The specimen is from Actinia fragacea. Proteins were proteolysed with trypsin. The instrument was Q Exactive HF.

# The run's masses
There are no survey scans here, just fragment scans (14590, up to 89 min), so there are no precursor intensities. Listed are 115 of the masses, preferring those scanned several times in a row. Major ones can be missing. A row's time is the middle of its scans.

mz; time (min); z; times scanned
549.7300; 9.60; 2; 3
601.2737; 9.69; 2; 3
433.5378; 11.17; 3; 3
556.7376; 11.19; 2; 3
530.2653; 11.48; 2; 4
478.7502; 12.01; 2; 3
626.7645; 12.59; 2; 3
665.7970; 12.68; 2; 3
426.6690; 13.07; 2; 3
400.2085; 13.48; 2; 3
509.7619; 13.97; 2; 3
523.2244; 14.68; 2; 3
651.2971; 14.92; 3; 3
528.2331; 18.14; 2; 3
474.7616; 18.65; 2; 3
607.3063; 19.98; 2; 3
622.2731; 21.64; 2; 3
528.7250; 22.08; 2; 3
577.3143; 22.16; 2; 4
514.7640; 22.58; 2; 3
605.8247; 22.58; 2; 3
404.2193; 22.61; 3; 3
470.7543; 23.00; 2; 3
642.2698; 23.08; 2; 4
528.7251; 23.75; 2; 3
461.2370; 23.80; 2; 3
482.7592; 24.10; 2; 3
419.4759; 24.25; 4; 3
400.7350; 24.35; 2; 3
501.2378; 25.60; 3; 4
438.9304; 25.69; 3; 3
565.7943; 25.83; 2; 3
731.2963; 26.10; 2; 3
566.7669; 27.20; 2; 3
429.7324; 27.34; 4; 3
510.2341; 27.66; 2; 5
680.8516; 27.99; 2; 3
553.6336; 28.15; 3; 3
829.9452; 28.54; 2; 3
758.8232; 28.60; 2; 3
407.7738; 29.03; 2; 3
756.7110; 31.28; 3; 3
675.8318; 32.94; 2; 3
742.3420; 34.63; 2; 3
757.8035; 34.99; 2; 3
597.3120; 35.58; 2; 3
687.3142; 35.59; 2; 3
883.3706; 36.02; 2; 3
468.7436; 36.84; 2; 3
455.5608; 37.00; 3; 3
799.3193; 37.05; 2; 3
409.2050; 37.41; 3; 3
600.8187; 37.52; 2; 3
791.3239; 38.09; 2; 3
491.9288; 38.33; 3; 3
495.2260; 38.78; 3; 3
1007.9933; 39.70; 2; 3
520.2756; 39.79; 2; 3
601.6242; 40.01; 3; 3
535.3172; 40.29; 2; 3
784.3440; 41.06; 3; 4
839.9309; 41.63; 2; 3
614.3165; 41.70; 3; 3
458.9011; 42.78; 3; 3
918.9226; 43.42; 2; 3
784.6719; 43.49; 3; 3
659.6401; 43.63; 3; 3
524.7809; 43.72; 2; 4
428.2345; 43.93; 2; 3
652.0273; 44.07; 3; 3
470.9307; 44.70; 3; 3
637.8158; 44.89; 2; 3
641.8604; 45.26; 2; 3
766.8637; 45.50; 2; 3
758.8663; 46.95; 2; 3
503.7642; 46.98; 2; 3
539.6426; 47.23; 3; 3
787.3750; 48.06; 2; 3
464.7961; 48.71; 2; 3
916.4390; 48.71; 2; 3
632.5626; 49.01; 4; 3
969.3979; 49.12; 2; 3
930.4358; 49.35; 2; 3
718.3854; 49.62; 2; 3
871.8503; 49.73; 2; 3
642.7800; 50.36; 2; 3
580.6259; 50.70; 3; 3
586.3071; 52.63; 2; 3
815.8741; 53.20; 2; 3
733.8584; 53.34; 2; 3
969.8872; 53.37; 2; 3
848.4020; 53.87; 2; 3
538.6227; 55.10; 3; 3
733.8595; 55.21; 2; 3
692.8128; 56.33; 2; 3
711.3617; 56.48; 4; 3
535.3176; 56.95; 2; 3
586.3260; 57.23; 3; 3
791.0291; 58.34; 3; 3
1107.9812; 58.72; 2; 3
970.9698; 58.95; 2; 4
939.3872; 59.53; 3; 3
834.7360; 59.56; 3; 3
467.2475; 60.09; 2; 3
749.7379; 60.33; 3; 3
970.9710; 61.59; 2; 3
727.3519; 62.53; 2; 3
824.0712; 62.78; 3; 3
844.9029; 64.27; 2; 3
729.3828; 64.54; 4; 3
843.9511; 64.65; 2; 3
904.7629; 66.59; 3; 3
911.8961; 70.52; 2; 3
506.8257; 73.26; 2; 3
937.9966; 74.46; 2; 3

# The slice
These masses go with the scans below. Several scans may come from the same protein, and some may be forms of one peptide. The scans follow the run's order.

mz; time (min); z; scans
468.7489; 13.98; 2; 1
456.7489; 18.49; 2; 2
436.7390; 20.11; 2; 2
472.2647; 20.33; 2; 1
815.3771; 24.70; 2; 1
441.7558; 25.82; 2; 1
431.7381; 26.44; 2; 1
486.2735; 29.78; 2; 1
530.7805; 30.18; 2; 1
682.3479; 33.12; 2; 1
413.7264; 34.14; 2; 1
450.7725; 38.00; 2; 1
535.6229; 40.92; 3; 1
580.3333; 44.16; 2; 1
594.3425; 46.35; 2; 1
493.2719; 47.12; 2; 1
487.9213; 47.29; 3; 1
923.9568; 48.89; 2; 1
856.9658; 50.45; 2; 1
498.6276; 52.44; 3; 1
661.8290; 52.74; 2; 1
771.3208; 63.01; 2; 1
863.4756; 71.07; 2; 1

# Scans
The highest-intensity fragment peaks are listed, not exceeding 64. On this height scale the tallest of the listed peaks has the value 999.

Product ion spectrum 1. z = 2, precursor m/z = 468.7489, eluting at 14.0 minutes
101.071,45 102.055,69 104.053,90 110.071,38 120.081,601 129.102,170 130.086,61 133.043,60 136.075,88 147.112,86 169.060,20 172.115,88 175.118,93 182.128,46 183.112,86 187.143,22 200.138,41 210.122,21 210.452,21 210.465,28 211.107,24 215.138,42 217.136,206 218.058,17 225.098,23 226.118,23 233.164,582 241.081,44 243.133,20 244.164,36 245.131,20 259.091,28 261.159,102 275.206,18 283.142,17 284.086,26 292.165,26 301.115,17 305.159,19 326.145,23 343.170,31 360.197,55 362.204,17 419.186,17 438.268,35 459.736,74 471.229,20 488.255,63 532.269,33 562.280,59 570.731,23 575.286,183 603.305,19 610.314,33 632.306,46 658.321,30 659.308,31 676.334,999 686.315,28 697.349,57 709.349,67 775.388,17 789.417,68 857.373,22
Sequence: FITSQGQR
Probability: 99%
What each peak is: imm(Q) = 101.07, imm(F) = 120.08, y1 = 175.12, IT-CO internal = 187.14, IT internal = 215.14, a2 = 233.16, b2 = 261.16, y3-NH3 = 343.17, y3 = 360.20, b3 = 362.20, prec-H2O++ = 459.74, y4-NH3 = 471.23, y4 = 488.26, y5 = 575.29, y6-H2O = 658.32, y6-NH3 = 659.31, y6 = 676.33, y7 = 789.42
Apparently also in the isolation window: MIEGDC(cam)SGDYKK (3+), giving y1 = 147.11, b2 = 245.13, y2 = 275.21, y3 = 438.27, y5 = 610.31, y6 = 697.35, y7 = 857.37

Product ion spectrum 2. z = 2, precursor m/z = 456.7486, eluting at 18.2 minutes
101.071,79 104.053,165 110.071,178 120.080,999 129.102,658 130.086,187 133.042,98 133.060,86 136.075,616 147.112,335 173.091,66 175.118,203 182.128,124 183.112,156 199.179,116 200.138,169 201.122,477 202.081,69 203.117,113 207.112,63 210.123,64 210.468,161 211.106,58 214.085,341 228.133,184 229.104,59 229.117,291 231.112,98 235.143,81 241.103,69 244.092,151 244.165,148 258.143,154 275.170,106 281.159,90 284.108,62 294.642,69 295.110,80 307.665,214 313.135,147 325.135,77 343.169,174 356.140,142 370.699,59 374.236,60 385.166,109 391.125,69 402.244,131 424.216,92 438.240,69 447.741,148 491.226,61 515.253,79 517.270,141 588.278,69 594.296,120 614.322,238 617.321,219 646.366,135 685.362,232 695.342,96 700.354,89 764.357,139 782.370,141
Sequence: QVAPDLNR
Probability: 99%
What each peak is: a1 = 101.07, y1 = 175.12, a2 = 200.14, b2-H2O = 210.12, b2-NH3 = 211.11, b2 = 228.13, b3-H2O = 281.16, y5++ = 307.67, y3 = 402.24, prec-H2O++ = 447.74, y4 = 517.27, y5 = 614.32, y6 = 685.36

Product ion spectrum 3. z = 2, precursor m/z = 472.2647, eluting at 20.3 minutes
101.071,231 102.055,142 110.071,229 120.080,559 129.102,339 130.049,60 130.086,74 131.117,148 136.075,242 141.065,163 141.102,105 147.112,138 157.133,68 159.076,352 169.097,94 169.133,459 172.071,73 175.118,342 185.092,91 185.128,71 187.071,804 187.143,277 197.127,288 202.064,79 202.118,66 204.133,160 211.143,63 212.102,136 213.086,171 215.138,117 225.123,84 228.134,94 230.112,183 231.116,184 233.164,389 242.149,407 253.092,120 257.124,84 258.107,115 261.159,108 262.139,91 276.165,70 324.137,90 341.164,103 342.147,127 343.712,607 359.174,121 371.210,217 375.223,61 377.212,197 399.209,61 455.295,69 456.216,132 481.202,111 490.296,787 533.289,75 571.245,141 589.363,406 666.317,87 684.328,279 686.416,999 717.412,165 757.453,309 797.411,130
Sequence: GEAPVLTTR
Probability: 98%
What each peak is: imm(E) = 102.06, a2 = 159.08, y1 = 175.12, b2 = 187.07, a3 = 230.11, b3 = 258.11, y2 = 276.17, y6++ = 343.71, y3 = 377.21, y4 = 490.30, y5 = 589.36, y6 = 686.42, y7 = 757.45

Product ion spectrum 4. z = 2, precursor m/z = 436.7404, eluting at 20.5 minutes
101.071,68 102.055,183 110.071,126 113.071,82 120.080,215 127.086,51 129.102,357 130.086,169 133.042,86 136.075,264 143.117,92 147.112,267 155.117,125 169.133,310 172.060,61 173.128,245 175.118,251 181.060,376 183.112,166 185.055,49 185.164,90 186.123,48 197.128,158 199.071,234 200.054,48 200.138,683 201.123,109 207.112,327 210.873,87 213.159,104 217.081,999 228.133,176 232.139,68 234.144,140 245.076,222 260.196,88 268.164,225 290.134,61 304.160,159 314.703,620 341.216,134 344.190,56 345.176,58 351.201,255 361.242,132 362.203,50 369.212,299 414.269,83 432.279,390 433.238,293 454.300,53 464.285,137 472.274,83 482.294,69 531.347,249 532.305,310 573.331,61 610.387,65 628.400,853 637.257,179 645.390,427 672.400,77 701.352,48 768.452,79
Sequence: DEPVATIK
Probability: 99%
What each peak is: imm(E) = 102.06, y1-H2O = 129.10, y1-NH3 = 130.09, y1 = 147.11, a2 = 217.08, b2 = 245.08, y2 = 260.20, PVA internal = 268.16, y6++ = 314.70, y3 = 361.24, PVAT internal = 369.21, y4-H2O = 414.27, y4 = 432.28, PVATI internal = 482.29, y5 = 531.35, y6-H2O = 610.39, y6 = 628.40

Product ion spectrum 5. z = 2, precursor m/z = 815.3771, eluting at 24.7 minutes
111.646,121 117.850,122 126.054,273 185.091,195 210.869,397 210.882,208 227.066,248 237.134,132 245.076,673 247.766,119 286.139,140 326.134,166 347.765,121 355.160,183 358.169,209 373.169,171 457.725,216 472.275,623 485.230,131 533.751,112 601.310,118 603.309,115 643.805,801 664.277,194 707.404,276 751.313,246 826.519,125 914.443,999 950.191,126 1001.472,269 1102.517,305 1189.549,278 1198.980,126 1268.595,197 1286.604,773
Sequence: EDVPSTSPSEEPVEK
Probability: 99%
What each peak is: PS internal = 185.09, b2-H2O = 227.07, b2 = 245.08, PST internal = 286.14, b3-H2O = 326.13, PSTS internal = 373.17, y8++ = 457.73, y4 = 472.28, y5 = 601.31, y12++ = 643.81, y8 = 914.44, y9 = 1001.47, y10 = 1102.52, y11 = 1189.55, y12-H2O = 1268.60, y12 = 1286.60

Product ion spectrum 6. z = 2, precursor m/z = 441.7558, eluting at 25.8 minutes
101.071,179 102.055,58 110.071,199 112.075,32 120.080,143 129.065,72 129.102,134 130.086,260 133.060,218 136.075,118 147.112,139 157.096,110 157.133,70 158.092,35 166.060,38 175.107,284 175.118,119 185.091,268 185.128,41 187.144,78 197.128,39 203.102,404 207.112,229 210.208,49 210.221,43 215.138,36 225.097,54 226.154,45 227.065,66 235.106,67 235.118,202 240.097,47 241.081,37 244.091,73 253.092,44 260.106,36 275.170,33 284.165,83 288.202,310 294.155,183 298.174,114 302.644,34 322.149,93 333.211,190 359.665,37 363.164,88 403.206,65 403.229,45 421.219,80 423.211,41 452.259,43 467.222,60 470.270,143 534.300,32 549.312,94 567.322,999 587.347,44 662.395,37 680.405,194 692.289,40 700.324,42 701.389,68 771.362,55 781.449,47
Sequence: TTIPHSVK
Probability: 99%
What each peak is: imm(H) = 110.07, y1-H2O = 129.10, y1-NH3 = 130.09, y1 = 147.11, a2 = 175.11, b2-H2O = 185.09, TI-CO internal = 187.14, TI-H2O internal = 197.13, b2 = 203.10, TI internal = 215.14, HS internal = 225.10, PH internal = 235.12, y5++ = 284.17, b3-H2O = 298.17, PHS internal = 322.15, y3 = 333.21, PHSV internal = 421.22, y4-H2O = 452.26, y4 = 470.27, y5-H2O = 549.31, y5 = 567.32, y6-H2O = 662.40, y6 = 680.41, y7 = 781.45

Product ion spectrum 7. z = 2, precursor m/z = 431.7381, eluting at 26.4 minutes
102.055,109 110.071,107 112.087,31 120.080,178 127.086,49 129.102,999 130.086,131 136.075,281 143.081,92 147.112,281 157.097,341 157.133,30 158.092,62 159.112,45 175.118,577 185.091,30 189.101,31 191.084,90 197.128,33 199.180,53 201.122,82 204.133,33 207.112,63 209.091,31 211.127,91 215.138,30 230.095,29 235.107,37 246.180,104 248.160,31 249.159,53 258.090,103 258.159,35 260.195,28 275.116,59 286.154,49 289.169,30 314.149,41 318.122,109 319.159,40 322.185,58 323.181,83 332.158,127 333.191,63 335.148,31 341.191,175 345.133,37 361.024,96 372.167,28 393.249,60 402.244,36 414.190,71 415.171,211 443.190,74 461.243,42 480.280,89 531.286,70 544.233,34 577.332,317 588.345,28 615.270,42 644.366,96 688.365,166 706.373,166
Sequence: GVEPSFVK
Probability: 99%
What each peak is: imm(E) = 102.06, imm(F) = 120.08, a2 = 129.10, y1-NH3 = 130.09, y1 = 147.11, b2 = 157.10, PS internal = 185.09, SF-CO internal = 207.11, SF internal = 235.11, y2 = 246.18, y5++ = 289.17, PSF-H2O internal = 314.15, PSF internal = 332.16, y3 = 393.25, y4 = 480.28, y5 = 577.33, y6-H2O = 688.37, y6 = 706.37

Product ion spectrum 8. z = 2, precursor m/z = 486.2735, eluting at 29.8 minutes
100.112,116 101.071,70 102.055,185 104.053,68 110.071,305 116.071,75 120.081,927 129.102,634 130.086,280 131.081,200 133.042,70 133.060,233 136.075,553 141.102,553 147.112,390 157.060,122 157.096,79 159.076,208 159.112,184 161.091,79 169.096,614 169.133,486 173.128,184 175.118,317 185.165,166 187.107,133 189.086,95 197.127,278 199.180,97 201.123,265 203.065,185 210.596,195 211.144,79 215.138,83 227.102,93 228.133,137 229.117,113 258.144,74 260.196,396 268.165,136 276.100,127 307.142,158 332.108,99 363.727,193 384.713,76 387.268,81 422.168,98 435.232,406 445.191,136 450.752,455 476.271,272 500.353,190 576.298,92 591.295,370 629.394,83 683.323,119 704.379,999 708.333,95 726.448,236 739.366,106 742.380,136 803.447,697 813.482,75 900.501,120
Sequence: APVLDSELK
Probability: 98%
What each peak is: imm(E) = 102.06, y1-H2O = 129.10, y1-NH3 = 130.09, a2 = 141.10, y1 = 147.11, b2 = 169.10, y2 = 260.20, b3 = 268.17, DSE internal = 332.11, LDSE internal = 445.19, y8++ = 450.75, y4 = 476.27, y5 = 591.30, y6 = 704.38, y7 = 803.45, y8 = 900.50

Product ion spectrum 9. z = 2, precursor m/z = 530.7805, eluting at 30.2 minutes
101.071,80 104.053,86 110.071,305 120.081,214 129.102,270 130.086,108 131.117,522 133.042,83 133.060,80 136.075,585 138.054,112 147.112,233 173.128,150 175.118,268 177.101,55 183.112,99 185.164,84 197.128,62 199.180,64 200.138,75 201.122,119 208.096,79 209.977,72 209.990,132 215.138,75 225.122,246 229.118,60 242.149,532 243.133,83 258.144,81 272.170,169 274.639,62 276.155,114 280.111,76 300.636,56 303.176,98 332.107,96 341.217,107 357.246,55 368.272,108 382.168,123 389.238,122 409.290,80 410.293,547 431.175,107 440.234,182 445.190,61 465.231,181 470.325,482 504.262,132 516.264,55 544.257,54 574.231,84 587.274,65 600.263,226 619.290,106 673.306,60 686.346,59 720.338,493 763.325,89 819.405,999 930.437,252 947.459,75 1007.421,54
Sequence: LQVTDDLEK
Probability: 99%
What each peak is: imm(Q) = 101.07, y1-H2O = 129.10, y1-NH3 = 130.09, y1 = 147.11, b2-NH3 = 225.12, b2 = 242.15, y2-H2O = 258.14, y2 = 276.16, TDD internal = 332.11, b3 = 341.22, y3 = 389.24, VTDD internal = 431.18, TDDL internal = 445.19, y8-H2O++ = 465.23, y4 = 504.26, y5 = 619.29, y6 = 720.34, y7 = 819.41, y8-NH3 = 930.44, y8 = 947.46

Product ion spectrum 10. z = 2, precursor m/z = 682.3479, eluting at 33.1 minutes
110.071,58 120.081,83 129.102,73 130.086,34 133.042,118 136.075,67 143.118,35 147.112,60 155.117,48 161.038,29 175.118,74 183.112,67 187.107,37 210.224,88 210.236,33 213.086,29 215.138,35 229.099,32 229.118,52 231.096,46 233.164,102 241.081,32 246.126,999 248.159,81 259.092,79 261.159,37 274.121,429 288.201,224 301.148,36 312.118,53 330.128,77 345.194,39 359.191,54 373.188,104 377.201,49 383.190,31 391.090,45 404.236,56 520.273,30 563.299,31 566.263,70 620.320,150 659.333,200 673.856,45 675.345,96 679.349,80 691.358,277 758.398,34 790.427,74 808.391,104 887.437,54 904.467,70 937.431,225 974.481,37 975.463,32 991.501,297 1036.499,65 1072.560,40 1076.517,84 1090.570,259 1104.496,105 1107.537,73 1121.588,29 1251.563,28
Sequence: C(cam)IVSNVAGSVETK
Probability: 99%
What each peak is: y1-H2O = 129.10, y1-NH3 = 130.09, a1 = 133.04, y1 = 147.11, VS internal = 187.11, ET-H2O internal = 213.09, VE internal = 229.12, ET internal = 231.10, a2 = 246.13, y2 = 248.16, b2 = 274.12, VSN internal = 301.15, a3 = 345.19, y3-H2O = 359.19, b3 = 373.19, y3 = 377.20, y5 = 563.30, y6 = 620.32, y7 = 691.36, y8 = 790.43, y9-NH3 = 887.44, y9 = 904.47, y10-NH3 = 974.48, y10 = 991.50, y11-H2O = 1072.56, y11 = 1090.57

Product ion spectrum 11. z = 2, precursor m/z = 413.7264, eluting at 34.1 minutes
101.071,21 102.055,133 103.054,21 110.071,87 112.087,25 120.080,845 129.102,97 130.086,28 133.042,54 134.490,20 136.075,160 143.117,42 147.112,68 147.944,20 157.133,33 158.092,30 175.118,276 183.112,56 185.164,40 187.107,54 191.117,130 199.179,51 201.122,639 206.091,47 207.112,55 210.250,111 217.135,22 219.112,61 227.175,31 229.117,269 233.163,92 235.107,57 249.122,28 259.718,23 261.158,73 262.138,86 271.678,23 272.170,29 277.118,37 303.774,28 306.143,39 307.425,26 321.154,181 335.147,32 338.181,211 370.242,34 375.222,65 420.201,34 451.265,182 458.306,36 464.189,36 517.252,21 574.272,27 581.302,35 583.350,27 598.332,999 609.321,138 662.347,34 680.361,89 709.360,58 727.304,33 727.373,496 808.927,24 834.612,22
Sequence: unidentified

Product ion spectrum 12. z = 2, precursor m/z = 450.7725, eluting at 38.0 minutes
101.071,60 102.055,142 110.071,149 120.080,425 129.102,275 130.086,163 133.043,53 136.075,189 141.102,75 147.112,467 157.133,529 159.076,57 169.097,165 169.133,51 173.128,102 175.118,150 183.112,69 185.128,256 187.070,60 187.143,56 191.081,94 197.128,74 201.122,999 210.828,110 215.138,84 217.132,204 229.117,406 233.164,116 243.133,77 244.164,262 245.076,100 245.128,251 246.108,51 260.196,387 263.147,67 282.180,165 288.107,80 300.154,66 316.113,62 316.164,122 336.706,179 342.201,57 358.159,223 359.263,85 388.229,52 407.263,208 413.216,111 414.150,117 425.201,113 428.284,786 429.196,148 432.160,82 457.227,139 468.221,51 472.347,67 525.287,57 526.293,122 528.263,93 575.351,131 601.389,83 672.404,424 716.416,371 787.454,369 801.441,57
Sequence: LADELVLK
Probability: 99%
What each peak is: imm(E) = 102.06, y1-H2O = 129.10, y1-NH3 = 130.09, y1 = 147.11, a2 = 157.13, b2 = 185.13, y2 = 260.20, b3 = 300.15, ADE internal = 316.11, ELV internal = 342.20, DEL internal = 358.16, y3 = 359.26, b4 = 429.20, DELV internal = 457.23, y4 = 472.35, y5 = 601.39, y6 = 716.42, y7 = 787.45

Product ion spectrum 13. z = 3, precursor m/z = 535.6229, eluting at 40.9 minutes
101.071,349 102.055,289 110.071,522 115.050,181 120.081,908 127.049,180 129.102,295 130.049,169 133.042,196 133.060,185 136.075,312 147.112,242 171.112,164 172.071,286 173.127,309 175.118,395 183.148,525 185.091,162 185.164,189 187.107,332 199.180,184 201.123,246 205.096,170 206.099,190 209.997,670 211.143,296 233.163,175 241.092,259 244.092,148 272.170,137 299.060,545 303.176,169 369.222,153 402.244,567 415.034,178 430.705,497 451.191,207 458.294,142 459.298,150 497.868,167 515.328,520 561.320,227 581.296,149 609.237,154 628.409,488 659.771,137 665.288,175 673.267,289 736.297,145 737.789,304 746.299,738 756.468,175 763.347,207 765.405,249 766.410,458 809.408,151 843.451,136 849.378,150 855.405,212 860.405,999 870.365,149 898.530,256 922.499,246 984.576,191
Sequence: GGGNPTHDIQLLVQR
Probability: 99%
What each peak is: imm(Q) = 101.07, imm(H) = 110.07, b2 = 115.05, b3 = 172.07, y1 = 175.12, y2 = 303.18, y3 = 402.24, PTHD internal = 451.19, y4 = 515.33, y9++ = 561.32, y5 = 628.41, b8 = 736.30, y6 = 756.47, y14-H2O++ = 765.41, b9 = 849.38, y8 = 984.58

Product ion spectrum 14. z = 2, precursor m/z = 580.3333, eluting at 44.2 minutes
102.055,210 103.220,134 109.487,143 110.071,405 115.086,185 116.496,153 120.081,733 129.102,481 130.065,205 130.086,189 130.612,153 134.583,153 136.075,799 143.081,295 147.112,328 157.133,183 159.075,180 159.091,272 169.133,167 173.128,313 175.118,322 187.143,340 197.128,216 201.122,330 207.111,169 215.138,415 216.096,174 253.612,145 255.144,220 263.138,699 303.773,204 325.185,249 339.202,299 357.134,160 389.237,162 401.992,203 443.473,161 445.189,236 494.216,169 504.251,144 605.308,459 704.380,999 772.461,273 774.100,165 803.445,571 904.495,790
Sequence: AAITVVTDELK
Probability: 99%
What each peak is: imm(E) = 102.06, a2 = 115.09, y1-H2O = 129.10, y1-NH3 = 130.09, b2 = 143.08, y1 = 147.11, b4-H2O = 339.20, y3 = 389.24, VTDE internal = 445.19, y5 = 605.31, y6 = 704.38, y7 = 803.45, y8 = 904.50

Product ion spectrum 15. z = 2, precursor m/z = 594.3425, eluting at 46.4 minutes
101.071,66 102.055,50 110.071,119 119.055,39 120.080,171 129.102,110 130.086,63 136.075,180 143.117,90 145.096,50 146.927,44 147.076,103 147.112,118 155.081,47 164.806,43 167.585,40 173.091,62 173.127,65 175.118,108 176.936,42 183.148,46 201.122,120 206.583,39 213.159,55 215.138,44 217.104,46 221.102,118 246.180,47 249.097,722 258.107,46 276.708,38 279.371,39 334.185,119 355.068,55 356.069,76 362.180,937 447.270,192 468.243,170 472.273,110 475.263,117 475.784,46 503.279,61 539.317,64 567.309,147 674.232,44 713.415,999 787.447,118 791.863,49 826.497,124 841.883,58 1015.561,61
Sequence: (pyro)-QHLIPLEQVK
Probability: 99%
What each peak is: imm(Q) = 101.07, imm(E) = 102.06, imm(H) = 110.07, y1-H2O = 129.10, y1-NH3 = 130.09, y1 = 147.11, a2 = 221.10, y2 = 246.18, b2 = 249.10, EQ internal = 258.11, a3 = 334.19, b3 = 362.18, a4 = 447.27, PLEQ internal = 468.24, b4 = 475.26, y4 = 503.28, PLEQV internal = 567.31, y6 = 713.42, y7 = 826.50

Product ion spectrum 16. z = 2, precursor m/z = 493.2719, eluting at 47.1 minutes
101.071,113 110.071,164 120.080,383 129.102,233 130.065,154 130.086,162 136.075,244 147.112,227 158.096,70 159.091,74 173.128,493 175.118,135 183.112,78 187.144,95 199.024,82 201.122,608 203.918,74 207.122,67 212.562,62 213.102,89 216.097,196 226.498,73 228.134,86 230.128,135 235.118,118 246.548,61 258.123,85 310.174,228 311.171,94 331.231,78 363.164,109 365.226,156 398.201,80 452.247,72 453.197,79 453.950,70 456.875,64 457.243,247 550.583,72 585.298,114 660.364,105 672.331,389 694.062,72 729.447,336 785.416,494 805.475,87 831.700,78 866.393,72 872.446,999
Sequence: ISLSQFYK
Probability: 99%
What each peak is: imm(Q) = 101.07, imm(F) = 120.08, y1-H2O = 129.10, y1-NH3 = 130.09, imm(Y) = 136.08, y1 = 147.11, a2 = 173.13, b2-H2O = 183.11, b2 = 201.12, SQ internal = 216.10, y2 = 310.17, SQF internal = 363.16, y3 = 457.24, y4 = 585.30, y5 = 672.33, y6 = 785.42, y7 = 872.45

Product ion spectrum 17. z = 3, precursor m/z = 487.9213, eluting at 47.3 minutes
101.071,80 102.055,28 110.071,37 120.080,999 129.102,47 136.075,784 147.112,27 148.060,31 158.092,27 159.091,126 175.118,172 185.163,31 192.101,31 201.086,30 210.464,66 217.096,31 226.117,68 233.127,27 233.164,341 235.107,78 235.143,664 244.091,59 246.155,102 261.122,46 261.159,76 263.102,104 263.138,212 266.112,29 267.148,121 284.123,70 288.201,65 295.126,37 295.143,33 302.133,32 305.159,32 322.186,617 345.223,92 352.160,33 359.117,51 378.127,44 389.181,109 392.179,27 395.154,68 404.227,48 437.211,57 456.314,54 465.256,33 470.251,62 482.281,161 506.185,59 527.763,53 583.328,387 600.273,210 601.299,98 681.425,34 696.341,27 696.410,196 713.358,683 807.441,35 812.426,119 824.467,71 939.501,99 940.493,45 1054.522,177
Sequence: IFFDDQITHVAR
Probability: 99%
What each peak is: imm(Q) = 101.07, imm(H) = 110.07, imm(F) = 120.08, y1-NH3 = 158.09, y1 = 175.12, a2 = 233.16, y2 = 246.16, b2 = 261.16, y3 = 345.22, DDQ internal = 359.12, FDD internal = 378.13, y7-NH3++ = 404.23, y4-NH3 = 465.26, y8++ = 470.25, y4 = 482.28, FDDQ internal = 506.19, y9++ = 527.76, y5 = 583.33, y10++ = 601.30, y6 = 696.41, y7-NH3 = 807.44, y7 = 824.47, y8 = 939.50, y9 = 1054.52

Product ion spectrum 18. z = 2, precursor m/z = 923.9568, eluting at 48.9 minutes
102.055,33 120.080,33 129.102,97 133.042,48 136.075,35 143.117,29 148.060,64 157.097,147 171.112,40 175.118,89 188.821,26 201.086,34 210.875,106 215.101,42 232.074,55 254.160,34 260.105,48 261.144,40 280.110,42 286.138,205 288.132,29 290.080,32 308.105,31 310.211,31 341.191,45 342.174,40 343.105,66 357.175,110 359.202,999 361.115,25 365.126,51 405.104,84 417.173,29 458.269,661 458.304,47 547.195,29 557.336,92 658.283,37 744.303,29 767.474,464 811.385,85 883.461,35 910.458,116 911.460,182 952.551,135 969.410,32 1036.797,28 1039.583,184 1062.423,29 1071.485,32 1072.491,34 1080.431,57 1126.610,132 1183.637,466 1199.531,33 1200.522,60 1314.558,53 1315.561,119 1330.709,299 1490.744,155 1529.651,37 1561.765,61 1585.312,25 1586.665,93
Sequence: GVEAC(cam)FGSSGQPLVVPSR
Probability: 99%
What each peak is: imm(E) = 102.06, imm(F) = 120.08, a2 = 129.10, imm(C(cam)) = 133.04, b2 = 157.10, y1 = 175.12, EA internal = 201.09, AC(cam) internal = 232.07, C(cam)F-CO internal = 280.11, b3 = 286.14, C(cam)F internal = 308.11, PLV internal = 310.21, y3-H2O = 341.19, y3-NH3 = 342.17, EAC(cam)-H2O internal = 343.11, b4 = 357.18, y3 = 359.20, EAC(cam) internal = 361.12, C(cam)FG internal = 365.13, y4 = 458.27, y5 = 557.34, y7 = 767.47, y9 = 952.55, y10 = 1039.58, b11-H2O = 1062.42, b11 = 1080.43, y11 = 1126.61, y12 = 1183.64, y13 = 1330.71, y14 = 1490.74, y15 = 1561.77

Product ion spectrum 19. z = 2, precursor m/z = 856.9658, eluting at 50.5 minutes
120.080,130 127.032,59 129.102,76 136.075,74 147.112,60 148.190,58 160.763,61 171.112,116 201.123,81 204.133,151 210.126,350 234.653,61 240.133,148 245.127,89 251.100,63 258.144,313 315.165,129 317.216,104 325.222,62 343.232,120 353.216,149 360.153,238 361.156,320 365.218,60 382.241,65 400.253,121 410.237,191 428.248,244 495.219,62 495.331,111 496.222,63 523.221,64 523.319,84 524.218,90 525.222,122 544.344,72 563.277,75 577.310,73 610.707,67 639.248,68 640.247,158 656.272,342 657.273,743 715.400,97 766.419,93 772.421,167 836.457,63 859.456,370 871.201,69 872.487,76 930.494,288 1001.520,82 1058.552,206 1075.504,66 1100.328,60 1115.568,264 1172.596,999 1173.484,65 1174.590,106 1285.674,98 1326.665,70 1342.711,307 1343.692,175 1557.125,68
Sequence: LGSLGLGGGAASGGGGGGLLGK
Probability: 99%
What each peak is: y1-H2O = 129.10, y1 = 147.11, b2 = 171.11, SL internal = 201.12, y2 = 204.13, b3-H2O = 240.13, b3 = 258.14, GSLG internal = 315.17, y3 = 317.22, b4-H2O = 353.22, a5 = 400.25, b5-H2O = 410.24, b5 = 428.25, b6-H2O = 523.32, y6 = 544.34, y9 = 715.40, y10 = 772.42, b11-H2O = 836.46, y11 = 859.46, y12 = 930.49, y13 = 1001.52, y14 = 1058.55, y15 = 1115.57, y16 = 1172.60, y17 = 1285.67, y18 = 1342.71

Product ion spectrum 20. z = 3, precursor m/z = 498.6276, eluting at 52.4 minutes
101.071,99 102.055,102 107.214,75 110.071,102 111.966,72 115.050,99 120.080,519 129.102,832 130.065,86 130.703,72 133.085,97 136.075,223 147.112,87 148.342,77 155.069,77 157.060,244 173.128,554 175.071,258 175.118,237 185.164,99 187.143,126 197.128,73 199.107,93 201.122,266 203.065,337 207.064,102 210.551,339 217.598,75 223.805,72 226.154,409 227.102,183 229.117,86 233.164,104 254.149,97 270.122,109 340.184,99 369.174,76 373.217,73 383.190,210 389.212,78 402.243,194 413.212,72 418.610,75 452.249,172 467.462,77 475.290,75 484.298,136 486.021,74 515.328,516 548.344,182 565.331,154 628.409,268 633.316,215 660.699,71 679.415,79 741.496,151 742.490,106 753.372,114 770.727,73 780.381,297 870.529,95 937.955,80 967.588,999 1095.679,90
Sequence: SDVPKPEILLNLR
Probability: 99%
What each peak is: imm(E) = 102.06, a2 = 175.07, y1 = 175.12, b2 = 203.07, PEI internal = 340.18, y3 = 402.24, PKPE internal = 452.25, y8-H2O++ = 475.29, y8++ = 484.30, y4 = 515.33, y9++ = 548.34, PKPEI internal = 565.33, y5 = 628.41, y6 = 741.50, b7 = 753.37, y7 = 870.53, y8 = 967.59, y9 = 1095.68

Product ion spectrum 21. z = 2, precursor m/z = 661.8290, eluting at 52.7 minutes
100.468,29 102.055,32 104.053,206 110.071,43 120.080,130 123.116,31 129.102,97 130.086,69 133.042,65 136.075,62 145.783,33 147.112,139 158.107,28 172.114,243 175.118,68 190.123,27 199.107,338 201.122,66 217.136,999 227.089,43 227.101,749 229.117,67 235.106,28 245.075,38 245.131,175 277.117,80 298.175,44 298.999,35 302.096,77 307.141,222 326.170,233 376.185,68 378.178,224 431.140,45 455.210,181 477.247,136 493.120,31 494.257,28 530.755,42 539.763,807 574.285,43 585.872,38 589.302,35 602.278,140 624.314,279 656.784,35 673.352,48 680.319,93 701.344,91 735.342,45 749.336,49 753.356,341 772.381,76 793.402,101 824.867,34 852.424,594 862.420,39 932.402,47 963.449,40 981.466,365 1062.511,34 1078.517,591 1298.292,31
Sequence: MLPEVEFVAC(cam)K
Probability: 99%
What each peak is: imm(E) = 102.06, imm(M) = 104.05, imm(F) = 120.08, y1-H2O = 129.10, y1-NH3 = 130.09, imm(C(cam)) = 133.04, y1 = 147.11, PE-CO internal = 199.11, EV-CO internal = 201.12, a2 = 217.14, PE internal = 227.10, EV internal = 229.12, b2 = 245.13, EF internal = 277.12, y2 = 307.14, PEV internal = 326.17, VEF internal = 376.19, y3 = 378.18, PEVE internal = 455.21, y4 = 477.25, y9-H2O++ = 530.76, y9++ = 539.76, PEVEF internal = 602.28, y5 = 624.31, PEVEFV internal = 701.34, y6-H2O = 735.34, y6 = 753.36, y7 = 852.42, y8-H2O = 963.45, y8 = 981.47, y9 = 1078.52

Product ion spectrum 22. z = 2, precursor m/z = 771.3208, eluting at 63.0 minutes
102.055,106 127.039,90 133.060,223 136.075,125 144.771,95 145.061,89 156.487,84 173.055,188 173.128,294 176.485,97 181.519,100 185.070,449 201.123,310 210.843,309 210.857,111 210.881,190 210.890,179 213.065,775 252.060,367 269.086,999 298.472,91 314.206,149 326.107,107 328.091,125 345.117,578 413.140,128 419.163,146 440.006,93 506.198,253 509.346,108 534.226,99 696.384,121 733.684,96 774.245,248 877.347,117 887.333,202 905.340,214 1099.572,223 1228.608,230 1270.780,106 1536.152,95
Sequence: no peptide assigned

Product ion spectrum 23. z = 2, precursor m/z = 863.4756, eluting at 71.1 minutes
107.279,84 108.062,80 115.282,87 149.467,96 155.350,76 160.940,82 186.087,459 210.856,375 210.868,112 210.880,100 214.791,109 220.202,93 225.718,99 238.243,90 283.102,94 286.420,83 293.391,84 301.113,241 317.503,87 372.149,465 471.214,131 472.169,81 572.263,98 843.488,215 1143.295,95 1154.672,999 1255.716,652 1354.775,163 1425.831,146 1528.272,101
Sequence: NADAVTPTILNQLLDK
Probability: 90%
What each peak is: b2 = 186.09, b3-H2O = 283.10, b3 = 301.11, b4 = 372.15, b5 = 471.21, b6 = 572.26, y7 = 843.49, y10 = 1154.67, y11 = 1255.72, y12 = 1354.78, y13 = 1425.83

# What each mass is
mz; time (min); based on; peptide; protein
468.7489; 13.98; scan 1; FITSQGQR; 40S ribosomal protein S19-like (A0A6P8HV75)
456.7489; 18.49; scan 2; QVAPDLNR; Titin-like isoform X3 (A0A6P8HDK5)
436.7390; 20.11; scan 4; DEPVATIK; Protein disulfide-isomerase (A0A6P8I7L6)
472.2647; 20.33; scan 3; GEAPVLTTR; Titin-like isoform X3 (A0A6P8HDK5)
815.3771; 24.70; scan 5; EDVPSTSPSEEPVEK; Cytosolic 5'-nucleotidase 1A-like isoform X1 (A0A6P8IS18)
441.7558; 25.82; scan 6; TTIPHSVK; Uncharacterized protein LOC116289187 (A0A6P8H6A5)
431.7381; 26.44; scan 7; GVEPSFVK; Titin-like isoform X3 (A0A6P8HDK5)
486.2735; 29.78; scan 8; APVLDSELK; Titin-like isoform X3 (A0A6P8HDK5)
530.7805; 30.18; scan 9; LQVTDDLEK; Protein phosphatase 1B-like (A0A6P8HZY8)
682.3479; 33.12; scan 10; C(cam)IVSNVAGSVETK; Titin-like isoform X3 (A0A6P8HDK5)
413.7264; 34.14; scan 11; unknown; -
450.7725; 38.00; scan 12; LADELVLK; Bifunctional epoxide hydrolase 2-like (A0A6P8IH33)
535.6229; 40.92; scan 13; GGGNPTHDIQLLVQR; Heterogeneous nuclear ribonucleoprotein K-like (A0A6P8HZM3)
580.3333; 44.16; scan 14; AAITVVTDELK; Titin-like isoform X3 (A0A6P8HDK5)
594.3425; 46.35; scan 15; (pyro)-QHLIPLEQVK; Pleckstrin homology domain-containing family F member 2-like (A0A6P8ISZ8)
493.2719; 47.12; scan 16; ISLSQFYK; Bifunctional epoxide hydrolase 2-like (A0A6P8IH33)
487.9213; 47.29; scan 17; IFFDDQITHVAR; Cytosolic 5'-nucleotidase 1A-like isoform X1 (A0A6P8IS18)
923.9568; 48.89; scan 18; GVEAC(cam)FGSSGQPLVVPSR; Pleckstrin homology domain-containing family F member 2-like (A0A6P8ISZ8)
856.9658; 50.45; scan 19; LGSLGLGGGAASGGGGGGLLGK; Titin-like isoform X3 (A0A6P8HDK5)
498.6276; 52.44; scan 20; SDVPKPEILLNLR; Titin-like isoform X3 (A0A6P8HDK5)
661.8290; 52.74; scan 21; MLPEVEFVAC(cam)K; Uncharacterized methyltransferase-like C25B8.10 isoform X1 (A0A6P8H9Y5)
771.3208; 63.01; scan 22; unknown; -
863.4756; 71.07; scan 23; NADAVTPTILNQLLDK; Vacuolar protein sorting-associated protein 35 (A0A6P8IYX6)

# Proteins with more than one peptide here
- Scans 2, 3, 7, 8, 10, 14, 19 and 20: 8 peptides of Titin-like isoform X3 (LOC116288075, A0A6P8HDK5, Actinia tenebrosa). These scans cover residues 1242-1252, 1297-1304, 4491-4503, 6966-6974, 8647-8655, 11879-11891, 12295-12302 and 14178-14199 of its 15255 residues.
- Scans 5 and 17: 2 peptides of Cytosolic 5'-nucleotidase 1A-like isoform X1 (LOC116304153, A0A6P8IS18, Actinia tenebrosa). These scans cover residues 77-91 and 423-434 of its 469 residues.
- Scans 12 and 16: 2 peptides of Bifunctional epoxide hydrolase 2-like (LOC116301187, A0A6P8IH33, Actinia tenebrosa). These scans cover residues 56-71 of its 553 residues.
- Scans 15 and 18: 2 peptides of Pleckstrin homology domain-containing family F member 2-like (LOC116304452, A0A6P8ISZ8, Actinia tenebrosa). These scans cover residues 17-34 and 77-86 of its 281 residues.